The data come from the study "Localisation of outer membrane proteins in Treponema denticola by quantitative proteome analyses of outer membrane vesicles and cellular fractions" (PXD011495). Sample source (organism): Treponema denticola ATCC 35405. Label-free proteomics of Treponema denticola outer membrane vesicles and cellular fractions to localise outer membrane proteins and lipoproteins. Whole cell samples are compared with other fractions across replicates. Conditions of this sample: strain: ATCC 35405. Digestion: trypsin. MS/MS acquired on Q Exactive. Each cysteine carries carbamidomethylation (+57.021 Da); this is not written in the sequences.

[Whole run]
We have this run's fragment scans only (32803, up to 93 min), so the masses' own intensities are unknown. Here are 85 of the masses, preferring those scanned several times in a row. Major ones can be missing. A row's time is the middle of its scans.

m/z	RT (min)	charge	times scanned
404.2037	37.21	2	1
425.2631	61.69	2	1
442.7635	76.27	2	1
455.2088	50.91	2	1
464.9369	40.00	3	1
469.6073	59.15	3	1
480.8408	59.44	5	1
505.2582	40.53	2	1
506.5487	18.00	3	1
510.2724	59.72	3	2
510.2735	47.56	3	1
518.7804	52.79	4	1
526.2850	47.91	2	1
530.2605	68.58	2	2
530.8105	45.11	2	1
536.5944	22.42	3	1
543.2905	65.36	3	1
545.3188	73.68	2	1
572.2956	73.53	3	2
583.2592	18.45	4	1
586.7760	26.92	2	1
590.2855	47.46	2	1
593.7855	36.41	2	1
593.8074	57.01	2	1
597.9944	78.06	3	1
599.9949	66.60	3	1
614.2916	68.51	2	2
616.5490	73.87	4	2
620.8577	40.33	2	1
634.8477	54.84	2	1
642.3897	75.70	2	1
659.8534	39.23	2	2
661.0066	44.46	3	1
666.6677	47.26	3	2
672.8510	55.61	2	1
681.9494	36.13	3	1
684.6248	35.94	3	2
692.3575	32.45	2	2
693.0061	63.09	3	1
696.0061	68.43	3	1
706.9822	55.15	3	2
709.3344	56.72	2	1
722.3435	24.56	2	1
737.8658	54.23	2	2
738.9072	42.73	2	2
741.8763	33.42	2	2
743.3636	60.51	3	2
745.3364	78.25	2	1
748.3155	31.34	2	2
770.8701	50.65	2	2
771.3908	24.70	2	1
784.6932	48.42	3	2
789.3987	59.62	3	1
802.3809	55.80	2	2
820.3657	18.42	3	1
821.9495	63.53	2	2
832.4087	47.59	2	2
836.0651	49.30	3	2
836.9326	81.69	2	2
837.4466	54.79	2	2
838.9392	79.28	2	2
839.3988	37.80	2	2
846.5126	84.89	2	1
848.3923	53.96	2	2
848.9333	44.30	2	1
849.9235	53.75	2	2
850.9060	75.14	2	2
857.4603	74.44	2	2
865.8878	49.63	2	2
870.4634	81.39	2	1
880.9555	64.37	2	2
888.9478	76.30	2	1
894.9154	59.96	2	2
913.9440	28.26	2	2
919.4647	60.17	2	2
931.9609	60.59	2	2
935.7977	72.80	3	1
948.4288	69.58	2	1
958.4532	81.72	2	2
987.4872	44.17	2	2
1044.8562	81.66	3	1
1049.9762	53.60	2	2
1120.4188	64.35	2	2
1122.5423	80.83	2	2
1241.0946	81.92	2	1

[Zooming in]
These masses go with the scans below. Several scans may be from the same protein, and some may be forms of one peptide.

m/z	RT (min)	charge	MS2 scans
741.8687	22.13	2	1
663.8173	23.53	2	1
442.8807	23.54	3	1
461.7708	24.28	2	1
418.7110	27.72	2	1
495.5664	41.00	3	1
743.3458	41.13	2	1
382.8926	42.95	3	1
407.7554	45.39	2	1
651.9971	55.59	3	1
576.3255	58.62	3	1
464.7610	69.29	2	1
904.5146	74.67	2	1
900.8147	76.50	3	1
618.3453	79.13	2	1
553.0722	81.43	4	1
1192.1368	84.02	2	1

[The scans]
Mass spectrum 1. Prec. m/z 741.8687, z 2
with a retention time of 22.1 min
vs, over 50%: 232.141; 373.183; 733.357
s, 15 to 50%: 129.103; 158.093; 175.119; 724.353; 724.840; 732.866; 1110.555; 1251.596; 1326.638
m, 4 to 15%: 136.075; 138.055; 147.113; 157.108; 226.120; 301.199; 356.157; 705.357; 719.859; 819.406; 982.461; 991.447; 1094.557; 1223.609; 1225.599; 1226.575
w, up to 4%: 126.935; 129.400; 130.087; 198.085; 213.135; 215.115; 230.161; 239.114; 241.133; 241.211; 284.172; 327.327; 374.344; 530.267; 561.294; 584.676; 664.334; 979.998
Putative IDs:
  RTDKYNGSSIEGR (secure, 99%)
Labelled peaks: 136.075 Y immonium | 157.108 y1-H2O | 158.093 y1-NH3 | 175.119 y1 | 215.115 y2-NH3 | 230.161 a2 | 232.141 y2 | 241.133 b2-NH3 | 356.157 b3-NH3 | 373.183 b3 | 561.294 y5 | 664.334 b5 | 705.357 y7 | 732.866 parent-H2O^2 | 733.357 parent-NH3^2 | 819.406 y8 | 982.461 y9 | 991.447 b9-H2O | 1110.555 y10 | 1223.609 a11 | 1225.599 y11 | 1251.596 b11 | 1326.638 y12

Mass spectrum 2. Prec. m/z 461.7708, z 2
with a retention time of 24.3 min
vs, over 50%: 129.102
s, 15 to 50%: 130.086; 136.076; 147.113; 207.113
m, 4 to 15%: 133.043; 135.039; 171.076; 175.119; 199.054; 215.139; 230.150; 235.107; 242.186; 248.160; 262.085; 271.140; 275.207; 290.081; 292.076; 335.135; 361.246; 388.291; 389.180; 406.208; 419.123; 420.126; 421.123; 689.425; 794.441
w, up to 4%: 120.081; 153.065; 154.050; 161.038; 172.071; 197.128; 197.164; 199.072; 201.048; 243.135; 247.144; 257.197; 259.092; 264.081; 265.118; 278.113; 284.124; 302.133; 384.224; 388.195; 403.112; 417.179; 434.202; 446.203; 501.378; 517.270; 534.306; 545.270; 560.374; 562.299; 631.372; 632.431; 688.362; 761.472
Putative IDs:
  KYNGVITK (secure, 99%)
Labelled peaks: 129.102 y1-H2O | 130.086 y1-NH3 | 136.076 Y immonium | 147.113 y1 | 230.150 y2-H2O | 248.160 y2 | 271.140 int(NGV) | 335.135 int(YNG) | 361.246 y3 | 384.224 int(NGVI) | 388.195 b3-H2O | 389.180 b3-NH3 | 406.208 b3 | 434.202 int(YNGV) | 446.203 b4-NH3 | 534.306 a5 | 545.270 b5-NH3 | 562.299 b5 | 631.372 y6 | 794.441 y7

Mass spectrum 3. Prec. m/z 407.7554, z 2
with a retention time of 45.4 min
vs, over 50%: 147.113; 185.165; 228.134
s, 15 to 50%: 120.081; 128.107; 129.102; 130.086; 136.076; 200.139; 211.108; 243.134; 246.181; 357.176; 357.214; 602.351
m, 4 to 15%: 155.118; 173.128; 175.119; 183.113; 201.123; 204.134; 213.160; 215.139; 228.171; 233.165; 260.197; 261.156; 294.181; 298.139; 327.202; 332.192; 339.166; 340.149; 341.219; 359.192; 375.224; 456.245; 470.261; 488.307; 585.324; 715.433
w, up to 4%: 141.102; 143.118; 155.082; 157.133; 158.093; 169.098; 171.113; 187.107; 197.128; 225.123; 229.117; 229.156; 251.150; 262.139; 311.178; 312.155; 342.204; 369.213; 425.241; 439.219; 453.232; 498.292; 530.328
Putative IDs:
  VINLEVK (secure, 99%)
Labelled peaks: 129.102 y1-H2O | 130.086 y1-NH3 | 147.113 y1 | 185.165 a2 | 200.139 int(IN-CO) | 201.123 int(EV-CO) | 211.108 int(EV-H2O) | 213.160 b2 | 215.139 int(LE-CO) | 225.123 int(LE-H2O) | 228.134 int(IN) | 228.171 y2-H2O | 229.117 int(EV) | 229.156 y2-NH3 | 243.134 int(LE) | 246.181 y2 | 327.202 b3 | 339.166 int(NLE-H2O) | 341.219 int(INL) | 342.204 int(LEV) | 357.176 int(NLE) | 357.214 y3-H2O | 375.224 y3 | 456.245 int(NLEV) | 470.261 int(INLE) | 488.307 y4 | 585.324 y5-NH3 | 602.351 y5 | 715.433 y6

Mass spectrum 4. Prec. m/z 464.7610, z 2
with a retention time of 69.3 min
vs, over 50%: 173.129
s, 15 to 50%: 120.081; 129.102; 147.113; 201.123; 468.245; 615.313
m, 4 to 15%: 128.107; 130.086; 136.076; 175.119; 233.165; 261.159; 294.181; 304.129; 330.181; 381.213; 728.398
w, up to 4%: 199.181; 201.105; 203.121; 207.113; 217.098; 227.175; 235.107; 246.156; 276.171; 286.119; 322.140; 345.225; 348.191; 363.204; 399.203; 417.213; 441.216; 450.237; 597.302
Putative IDs:
  SLLFSSFK (secure, 99%)
Labelled peaks: 120.081 F immonium | 129.102 y1-H2O | 130.086 y1-NH3 | 147.113 y1 | 173.129 a2 | 199.181 int(LL-CO) | 201.123 b2 | 207.113 int(FS-CO) | 217.098 int(FS-H2O) | 227.175 int(LL) | 233.165 int(LF-CO) | 235.107 int(FS) | 261.159 int(LF) | 276.171 y2-H2O | 294.181 y2 | 304.129 int(FSS-H2O) | 322.140 int(FSS) | 330.181 int(LFS-H2O) | 348.191 int(LFS) | 363.204 y3-H2O | 381.213 y3 | 450.237 y4-H2O | 468.245 y4 | 597.302 y5-H2O | 615.313 y5 | 728.398 y6

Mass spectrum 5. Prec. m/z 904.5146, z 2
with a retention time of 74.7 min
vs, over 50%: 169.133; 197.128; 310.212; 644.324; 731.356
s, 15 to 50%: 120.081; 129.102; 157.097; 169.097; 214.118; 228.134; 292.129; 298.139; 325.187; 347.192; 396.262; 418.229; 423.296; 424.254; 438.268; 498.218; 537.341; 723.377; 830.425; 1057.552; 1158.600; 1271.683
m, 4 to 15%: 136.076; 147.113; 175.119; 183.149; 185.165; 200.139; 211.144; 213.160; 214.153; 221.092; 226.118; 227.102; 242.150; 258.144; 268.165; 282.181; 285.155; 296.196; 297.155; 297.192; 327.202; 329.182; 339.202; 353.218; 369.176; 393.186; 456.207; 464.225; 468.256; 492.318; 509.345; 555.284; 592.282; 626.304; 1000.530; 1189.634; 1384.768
Putative IDs:
  VGAPVILTGGIVSPEAAEK (secure, 99%)
Labelled peaks: 129.102 a2 | 147.113 y1 | 157.097 b2 | 169.097 int(AP) | 169.133 int(PV-CO) | 185.165 int(VI-CO) | 197.128 int(PV) | 200.139 a3 | 213.160 int(VI) | 226.118 int(GAP) | 227.102 int(PE) | 228.134 b3 | 258.144 y2-H2O | 268.165 int(APV) | 297.192 a4 | 298.139 int(PEA) | 310.212 int(PVI) | 325.187 b4 | 327.202 int(GGIV) | 329.182 y3-H2O | 347.192 y3 | 369.176 int(PEAA) | 396.262 a5 | 418.229 y4 | 423.296 int(PVIL) | 424.254 b5 | 498.218 int(PEAAE) | 509.345 a6 | 537.341 b6 | 644.324 y6 | 731.356 y7 | 830.425 y8 | 1000.530 y10 | 1057.552 y11 | 1158.600 y12 | 1271.683 y13 | 1384.768 y14

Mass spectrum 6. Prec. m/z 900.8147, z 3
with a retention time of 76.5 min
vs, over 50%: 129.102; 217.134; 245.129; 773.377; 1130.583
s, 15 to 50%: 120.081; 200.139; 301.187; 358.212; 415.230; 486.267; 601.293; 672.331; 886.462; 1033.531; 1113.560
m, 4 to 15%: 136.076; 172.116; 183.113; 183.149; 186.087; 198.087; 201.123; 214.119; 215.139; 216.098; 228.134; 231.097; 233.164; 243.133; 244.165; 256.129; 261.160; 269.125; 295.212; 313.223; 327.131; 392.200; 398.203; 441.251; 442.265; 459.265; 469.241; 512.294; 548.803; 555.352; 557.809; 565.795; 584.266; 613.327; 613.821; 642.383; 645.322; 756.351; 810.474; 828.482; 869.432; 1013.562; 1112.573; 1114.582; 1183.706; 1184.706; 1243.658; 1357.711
Putative IDs: none found

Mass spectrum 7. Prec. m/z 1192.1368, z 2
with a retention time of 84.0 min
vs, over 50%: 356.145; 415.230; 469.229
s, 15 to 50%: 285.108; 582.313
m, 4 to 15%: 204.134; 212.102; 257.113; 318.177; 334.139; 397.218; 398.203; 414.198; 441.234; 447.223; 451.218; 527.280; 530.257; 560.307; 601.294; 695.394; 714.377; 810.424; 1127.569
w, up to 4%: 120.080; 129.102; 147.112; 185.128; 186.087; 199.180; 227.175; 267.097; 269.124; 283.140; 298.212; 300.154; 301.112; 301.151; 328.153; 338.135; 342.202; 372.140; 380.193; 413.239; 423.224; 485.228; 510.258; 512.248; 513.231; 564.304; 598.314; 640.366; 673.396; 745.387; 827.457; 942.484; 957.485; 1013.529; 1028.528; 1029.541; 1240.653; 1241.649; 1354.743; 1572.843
Putative IDs:
  VEPKLSGLSRPQ[Deamidated]FAVDLPEGGGK at M+1 (outside chance, 35%)
Labelled peaks: 120.080 F immonium | 129.102 y1-H2O | 147.112 y1 | 204.134 y2 | 301.151 y4-NH3 | 318.177 y4 | 447.223 y5 | 601.294 y12-NH3^2 | 942.484 y10

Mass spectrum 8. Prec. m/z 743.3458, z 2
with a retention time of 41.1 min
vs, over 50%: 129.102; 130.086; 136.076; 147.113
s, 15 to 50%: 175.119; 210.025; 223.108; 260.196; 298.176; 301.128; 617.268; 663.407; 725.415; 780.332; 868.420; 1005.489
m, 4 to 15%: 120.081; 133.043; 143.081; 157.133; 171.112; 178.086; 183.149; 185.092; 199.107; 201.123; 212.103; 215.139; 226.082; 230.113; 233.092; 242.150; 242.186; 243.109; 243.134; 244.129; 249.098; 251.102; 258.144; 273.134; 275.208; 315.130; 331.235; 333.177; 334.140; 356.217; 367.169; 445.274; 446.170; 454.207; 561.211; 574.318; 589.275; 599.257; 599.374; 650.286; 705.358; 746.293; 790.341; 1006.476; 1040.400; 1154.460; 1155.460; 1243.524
Putative IDs:
  YSTQHYMENALK at M+1 (secure, 99%)
Labelled peaks: 129.102 y1-H2O | 130.086 y1-NH3 | 136.076 Y immonium | 147.113 y1 | 212.103 int(TQ-H2O) | 223.108 a2 | 230.113 int(TQ) | 233.092 b2-H2O | 242.186 y2-H2O | 251.102 b2 | 260.196 y2 | 273.134 int(HY-CO) | 301.128 int(HY) | 315.130 int(ENA) | 331.235 y3 | 334.140 b3-H2O | 367.169 int(TQH) | 445.274 y4 | 446.170 int(MENA) | 454.207 int(STQH) | 561.211 int(HYME) | 574.318 y5 | 589.275 a5 | 599.257 b5-H2O | 617.268 b5 | 705.358 y6 | 780.332 b6 | 868.420 y7 | 1005.489 y8 | 1040.400 b8 | 1154.460 b9 | 1155.460 b9 isotope

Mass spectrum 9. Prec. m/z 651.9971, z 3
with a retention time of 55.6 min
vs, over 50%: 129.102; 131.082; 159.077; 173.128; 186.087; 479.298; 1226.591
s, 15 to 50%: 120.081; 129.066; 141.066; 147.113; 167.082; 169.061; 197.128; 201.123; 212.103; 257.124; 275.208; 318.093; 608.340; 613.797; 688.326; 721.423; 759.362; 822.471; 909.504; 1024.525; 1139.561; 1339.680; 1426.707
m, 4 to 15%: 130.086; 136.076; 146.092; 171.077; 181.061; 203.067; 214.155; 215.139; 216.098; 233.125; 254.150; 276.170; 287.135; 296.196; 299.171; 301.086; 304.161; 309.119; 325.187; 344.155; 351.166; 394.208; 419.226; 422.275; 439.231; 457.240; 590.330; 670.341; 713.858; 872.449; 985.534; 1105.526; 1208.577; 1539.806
Putative IDs:
  ASAGQLSISDDSTIEGFKK (secure, 99%)
Labelled peaks: 120.081 F immonium | 129.066 int(AG) | 129.102 y1-H2O | 130.086 y1-NH3 | 131.082 a2 | 141.066 b2-H2O | 147.113 y1 | 159.077 b2 | 173.128 int(LS-CO) | 186.087 int(GQ) | 197.128 int(TI-H2O) | 201.123 int(LS) | 203.067 int(SD) | 212.103 b3-H2O | 215.139 int(TI) | 216.098 int(SAG) | 257.124 int(AGQ) | 275.208 y2 | 276.170 int(FK) | 287.135 b4 | 299.171 int(GQL) | 318.093 int(SDD) | 344.155 int(SAGQ) | 422.275 y3 | 479.298 y4 | 590.330 y5-H2O | 608.340 y5 | 613.797 y11^2 | 670.341 y12^2 | 713.858 y13^2 | 721.423 y6 | 822.471 y7 | 909.504 y8 | 1024.525 y9 | 1139.561 y10 | 1208.577 y11-H2O | 1226.591 y11 | 1339.680 y12 | 1426.707 y13

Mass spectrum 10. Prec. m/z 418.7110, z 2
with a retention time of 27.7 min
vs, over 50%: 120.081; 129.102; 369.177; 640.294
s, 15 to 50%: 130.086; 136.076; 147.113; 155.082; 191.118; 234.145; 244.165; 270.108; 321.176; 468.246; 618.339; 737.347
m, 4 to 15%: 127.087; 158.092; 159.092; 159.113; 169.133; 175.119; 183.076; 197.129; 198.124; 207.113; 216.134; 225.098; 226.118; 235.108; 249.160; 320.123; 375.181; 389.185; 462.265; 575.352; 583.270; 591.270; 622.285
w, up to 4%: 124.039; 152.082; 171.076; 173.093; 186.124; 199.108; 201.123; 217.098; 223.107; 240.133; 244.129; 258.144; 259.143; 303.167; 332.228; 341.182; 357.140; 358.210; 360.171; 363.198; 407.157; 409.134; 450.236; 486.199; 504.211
Putative IDs:
  VPGDFSSK (secure, 99%)
Labelled peaks: 120.081 F immonium | 127.087 int(PG-CO) | 129.102 y1-H2O | 130.086 y1-NH3 | 147.113 y1 | 155.082 int(PG) | 169.133 a2 | 197.129 b2 | 207.113 int(FS-CO) | 216.134 y2-H2O | 217.098 int(FS-H2O) | 234.145 y2 | 235.108 int(FS) | 270.108 int(PGD) | 303.167 y3-H2O | 320.123 int(GDF) | 321.176 y3 | 341.182 a4 | 360.171 y7-H2O^2 | 369.177 b4 | 407.157 int(GDFS) | 450.236 y4-H2O | 468.246 y4 | 504.211 int(PGDFS) | 583.270 y5 | 622.285 y6-H2O | 640.294 y6 | 737.347 y7

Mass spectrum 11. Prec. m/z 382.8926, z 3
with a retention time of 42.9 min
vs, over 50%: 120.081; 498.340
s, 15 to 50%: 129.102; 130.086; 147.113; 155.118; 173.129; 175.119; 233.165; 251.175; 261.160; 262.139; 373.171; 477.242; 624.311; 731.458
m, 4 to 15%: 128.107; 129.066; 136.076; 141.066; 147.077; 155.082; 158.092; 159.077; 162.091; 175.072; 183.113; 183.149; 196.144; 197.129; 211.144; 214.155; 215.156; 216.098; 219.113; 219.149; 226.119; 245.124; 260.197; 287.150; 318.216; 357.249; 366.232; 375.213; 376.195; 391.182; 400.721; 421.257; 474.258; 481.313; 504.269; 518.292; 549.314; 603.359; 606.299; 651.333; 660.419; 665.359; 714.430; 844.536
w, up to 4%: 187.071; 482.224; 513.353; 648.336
Putative IDs:
  SSQIAFRPLK (secure, 99%)
Labelled peaks: 120.081 F immonium | 129.102 y1-H2O | 130.086 y1-NH3 | 147.077 a2 | 147.113 y1 | 175.072 b2 | 260.197 y2 | 357.249 y3 | 366.232 y6^2 | 375.213 int(AFR) | 513.353 y4 | 660.419 y5 | 714.430 y6-NH3 | 731.458 y6 | 844.536 y7

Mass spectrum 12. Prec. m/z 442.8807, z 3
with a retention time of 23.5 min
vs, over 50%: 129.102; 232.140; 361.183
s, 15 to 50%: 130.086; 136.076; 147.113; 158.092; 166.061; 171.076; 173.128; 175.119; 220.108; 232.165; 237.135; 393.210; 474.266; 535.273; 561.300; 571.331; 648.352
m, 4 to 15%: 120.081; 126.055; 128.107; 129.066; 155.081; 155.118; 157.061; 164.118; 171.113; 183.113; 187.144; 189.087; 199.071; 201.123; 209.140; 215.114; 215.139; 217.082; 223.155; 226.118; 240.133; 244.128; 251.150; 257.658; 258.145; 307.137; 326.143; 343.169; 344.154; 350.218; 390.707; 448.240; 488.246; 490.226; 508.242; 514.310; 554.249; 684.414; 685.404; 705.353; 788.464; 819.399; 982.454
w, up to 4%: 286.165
Against scan 1, the neutral mass is about 156.10 Da lighter. Recurring here: scan 1's y1, y2, y5, y7, y8 and y9. Moved by the same mass: that scan's b3 to 217.082 (b2 here), b5 to 508.242 (b4 here).
Putative IDs:
  TDKYNGSSIEGR (secure, 99%)
Labelled peaks: 136.076 Y immonium | 158.092 y1-NH3 | 175.119 y1 | 189.087 a2 | 199.071 b2-H2O | 215.114 y2-NH3 | 217.082 b2 | 232.140 y2 | 343.169 y3-H2O | 344.154 y3-NH3 | 361.183 y3 | 474.266 y4 | 490.226 b4-H2O | 508.242 b4 | 561.300 y5 | 705.353 y7 | 819.399 y8 | 982.454 y9

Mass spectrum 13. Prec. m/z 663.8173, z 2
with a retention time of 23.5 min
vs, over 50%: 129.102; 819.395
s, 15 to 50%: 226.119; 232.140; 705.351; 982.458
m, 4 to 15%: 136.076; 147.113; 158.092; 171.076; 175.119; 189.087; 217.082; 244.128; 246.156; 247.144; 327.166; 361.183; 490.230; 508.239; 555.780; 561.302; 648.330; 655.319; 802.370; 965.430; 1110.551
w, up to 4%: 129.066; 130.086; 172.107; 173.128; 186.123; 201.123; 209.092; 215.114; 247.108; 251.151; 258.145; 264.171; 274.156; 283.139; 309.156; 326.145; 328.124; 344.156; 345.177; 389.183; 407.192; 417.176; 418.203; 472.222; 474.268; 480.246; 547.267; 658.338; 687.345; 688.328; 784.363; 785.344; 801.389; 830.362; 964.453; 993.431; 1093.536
The same neutral mass as scan 12, at another charge and at about the same time. Shared peaks include that scan's y1, y2, y3, y4, y5, y7, y8 and y9.
Putative IDs:
  TDKYNGSSIEGR (secure, 99%)
Labelled peaks: 136.076 Y immonium | 158.092 y1-NH3 | 173.128 int(SI-CO) | 175.119 y1 | 189.087 a2 | 201.123 int(SI) | 215.114 y2-NH3 | 217.082 b2 | 232.140 y2 | 244.128 int(DK) | 327.166 b3-H2O | 344.156 y3-NH3 | 345.177 b3 | 361.183 y3 | 407.192 int(DKY) | 474.268 y4 | 480.246 a4 | 490.230 b4-H2O | 508.239 b4 | 547.267 y10-NH3^2 | 555.780 y10^2 | 561.302 y5 | 648.330 y6 | 687.345 y7-H2O | 688.328 y7-NH3 | 705.351 y7 | 801.389 y8-H2O | 802.370 y8-NH3 | 819.395 y8 | 964.453 y9-H2O | 965.430 y9-NH3 | 982.458 y9 | 1093.536 y10-NH3 | 1110.551 y10

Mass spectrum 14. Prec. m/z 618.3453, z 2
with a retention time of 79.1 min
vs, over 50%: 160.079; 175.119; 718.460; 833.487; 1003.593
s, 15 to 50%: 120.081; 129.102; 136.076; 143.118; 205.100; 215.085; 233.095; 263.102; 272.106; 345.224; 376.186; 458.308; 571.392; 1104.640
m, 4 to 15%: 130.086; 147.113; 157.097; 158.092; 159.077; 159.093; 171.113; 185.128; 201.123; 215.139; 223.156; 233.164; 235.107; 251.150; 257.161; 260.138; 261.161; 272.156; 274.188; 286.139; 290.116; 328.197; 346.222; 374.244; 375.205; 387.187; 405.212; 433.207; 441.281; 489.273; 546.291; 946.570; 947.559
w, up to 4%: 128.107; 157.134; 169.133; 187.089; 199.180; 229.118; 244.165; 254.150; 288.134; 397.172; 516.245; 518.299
Putative IDs:
  MTGLDFLIAVR (secure, 99%)
Labelled peaks: 120.081 F immonium | 143.118 int(GL-CO) | 157.134 int(IA-CO) | 158.092 y1-NH3 | 159.077 int(TG) | 171.113 int(GL) | 175.119 y1 | 185.128 int(IA) | 201.123 int(LD-CO) | 205.100 a2 | 215.085 b2-H2O | 229.118 int(LD) | 233.095 b2 | 233.164 int(FL-CO) | 235.107 int(DF-CO) | 257.161 y2-NH3 | 261.161 int(FL) | 263.102 int(DF) | 272.106 b3-H2O | 274.188 y2 | 286.139 int(GLD) | 290.116 b3 | 328.197 y3-NH3 | 345.224 y3 | 374.244 int(FLI) | 376.186 int(LDF) | 387.187 int(TGLD) | 433.207 int(GLDF) | 441.281 y4-NH3 | 458.308 y4 | 489.273 int(LDFL) | 571.392 y5 | 718.460 y6 | 833.487 y7 | 946.570 y8 | 1003.593 y9 | 1104.640 y10

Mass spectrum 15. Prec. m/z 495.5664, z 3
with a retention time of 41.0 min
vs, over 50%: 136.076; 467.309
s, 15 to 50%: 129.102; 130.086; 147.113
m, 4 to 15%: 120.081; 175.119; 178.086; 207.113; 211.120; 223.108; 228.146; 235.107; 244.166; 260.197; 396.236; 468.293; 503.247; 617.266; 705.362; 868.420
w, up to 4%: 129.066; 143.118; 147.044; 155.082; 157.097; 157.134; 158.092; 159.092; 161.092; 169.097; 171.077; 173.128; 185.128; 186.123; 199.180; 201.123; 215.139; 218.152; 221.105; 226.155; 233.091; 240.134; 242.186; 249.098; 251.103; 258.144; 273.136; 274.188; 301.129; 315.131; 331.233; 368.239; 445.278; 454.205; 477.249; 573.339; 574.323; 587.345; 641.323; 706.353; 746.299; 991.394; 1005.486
Putative IDs:
  YSTQHYMENALK (secure, 99%)
Labelled peaks: 129.102 y1-H2O | 130.086 y1-NH3 | 136.076 Y immonium | 147.113 y1 | 157.134 int(AL-CO) | 185.128 int(AL) | 223.108 a2 | 233.091 b2-H2O | 242.186 y2-H2O | 251.103 b2 | 260.197 y2 | 273.136 int(HY-CO) | 301.129 int(HY) | 315.131 int(ENA) | 331.233 y3 | 445.278 y4 | 454.205 int(STQH) | 503.247 y8^2 | 574.323 y5 | 617.266 b5 | 705.362 y6 | 868.420 y7 | 1005.486 y8

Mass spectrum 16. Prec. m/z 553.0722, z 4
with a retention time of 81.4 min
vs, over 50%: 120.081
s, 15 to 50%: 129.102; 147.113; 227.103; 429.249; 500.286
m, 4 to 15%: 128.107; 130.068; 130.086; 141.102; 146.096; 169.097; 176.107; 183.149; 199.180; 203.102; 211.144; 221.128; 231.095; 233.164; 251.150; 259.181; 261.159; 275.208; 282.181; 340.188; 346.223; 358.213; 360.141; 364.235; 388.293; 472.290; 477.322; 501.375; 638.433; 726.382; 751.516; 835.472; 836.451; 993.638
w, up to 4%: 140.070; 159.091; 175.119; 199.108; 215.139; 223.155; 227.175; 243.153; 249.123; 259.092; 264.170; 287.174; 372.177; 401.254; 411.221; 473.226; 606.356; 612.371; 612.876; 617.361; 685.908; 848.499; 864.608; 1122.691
Putative IDs:
  APIFAPELFTEELLHLLKK (secure, 99%)
Labelled peaks: 120.081 F immonium | 129.102 y1-H2O | 130.086 y1-NH3 | 141.102 a2 | 147.113 y1 | 169.097 b2 | 183.149 int(PI-CO) | 199.108 int(PE-CO) | 199.180 int(LL-CO) | 211.144 int(PI) | 221.128 int(FT-CO) | 223.155 int(LH-CO) | 227.103 int(PE) | 227.175 int(LL) | 233.164 int(IF-CO) | 249.123 int(FT) | 251.150 int(LH) | 259.092 int(EE) | 261.159 int(IF) | 264.170 b3-H2O | 275.208 y2 | 282.181 b3 | 340.188 int(PEL) | 358.213 int(PIF) | 360.141 int(TEE) | 364.235 int(LLH) | 372.177 int(EEL) | 388.293 y3 | 401.254 a4 | 411.221 int(APEL) | 429.249 b4 | 472.290 a5 | 473.226 int(TEEL) | 477.322 int(LLHL) | 500.286 b5 | 501.375 y4 | 612.371 y10^2 | 612.876 y10^2 isotope | 638.433 y5 | 685.908 y11^2 | 726.382 b7 | 751.516 y6 | 864.608 y7 | 993.638 y8 | 1122.691 y9

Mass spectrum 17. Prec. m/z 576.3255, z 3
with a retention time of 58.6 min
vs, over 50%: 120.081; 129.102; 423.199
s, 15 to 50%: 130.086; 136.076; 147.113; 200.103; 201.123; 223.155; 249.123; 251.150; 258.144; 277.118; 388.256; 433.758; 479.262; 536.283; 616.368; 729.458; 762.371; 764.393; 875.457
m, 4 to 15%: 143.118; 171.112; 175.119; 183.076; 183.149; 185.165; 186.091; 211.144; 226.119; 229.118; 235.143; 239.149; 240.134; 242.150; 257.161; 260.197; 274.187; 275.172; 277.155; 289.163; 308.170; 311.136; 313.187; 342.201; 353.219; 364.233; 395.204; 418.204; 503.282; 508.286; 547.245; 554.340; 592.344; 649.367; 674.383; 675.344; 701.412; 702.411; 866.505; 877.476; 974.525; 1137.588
Putative IDs: no reliable match

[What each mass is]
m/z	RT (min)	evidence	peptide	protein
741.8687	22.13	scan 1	RTDKYNGSSIEGR	Oxidoreductase, FAD/FMN-binding (Q73PD1)
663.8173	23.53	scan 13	TDKYNGSSIEGR	Oxidoreductase, FAD/FMN-binding (Q73PD1)
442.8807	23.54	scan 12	TDKYNGSSIEGR	Oxidoreductase, FAD/FMN-binding (Q73PD1)
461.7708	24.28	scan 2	KYNGVITK	Adenylate/guanylate cyclase catalytic domain protein (Q73RD5)
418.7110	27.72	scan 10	VPGDFSSK	Adenylate/guanylate cyclase catalytic domain protein (Q73RD5)
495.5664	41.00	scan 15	YSTQHYMENALK	Adenylate/guanylate cyclase catalytic domain protein (Q73RD5)
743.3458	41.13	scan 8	YSTQHYMENALK at M+1	Adenylate/guanylate cyclase catalytic domain protein (Q73RD5)
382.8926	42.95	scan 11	SSQIAFRPLK	Adenylate/guanylate cyclase catalytic domain protein (Q73RD5)
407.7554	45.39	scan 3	VINLEVK	Adenylate/guanylate cyclase catalytic domain protein (Q73RD5)
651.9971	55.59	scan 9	ASAGQLSISDDSTIEGFKK	Oxidoreductase, FAD/FMN-binding (Q73PD1)
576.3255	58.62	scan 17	unlabelled	-
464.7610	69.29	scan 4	SLLFSSFK	Oxidoreductase, FAD/FMN-binding (Q73PD1)
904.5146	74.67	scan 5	VGAPVILTGGIVSPEAAEK	Oxidoreductase, FAD/FMN-binding (Q73PD1)
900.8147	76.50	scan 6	unlabelled	-
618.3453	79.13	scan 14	MTGLDFLIAVR	Oxidoreductase, FAD/FMN-binding (Q73PD1)
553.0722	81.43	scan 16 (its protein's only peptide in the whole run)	APIFAPELFTEELLHLLKK	Radical SAM core domain-containing protein (Q73RL9) (rests on one peptide)
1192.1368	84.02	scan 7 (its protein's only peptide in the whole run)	VEPKLSGLSRPQ[Deamidated]FAVDLPEGGGK at M+1 (only a guess)	Radical SAM core domain-containing protein (Q73RL9), if the peptide is right (rests on one peptide)

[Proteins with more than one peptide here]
- Scans 1, 4, 5, 9, 12, 13 and 14: 6 peptides of Oxidoreductase, FAD/FMN-binding (TDE_0868, Q73PD1). These scans cover residues 2-9, 68-86, 187-199, 213-223 and 285-303 of its 335 residues.
- Scans 2, 3, 8, 10, 11 and 15: 5 peptides of Adenylate/guanylate cyclase catalytic domain protein (TDE_0154, Q73RD5). These scans cover residues 36-42, 86-93, 156-165, 495-502 and 641-652 of its 692 residues.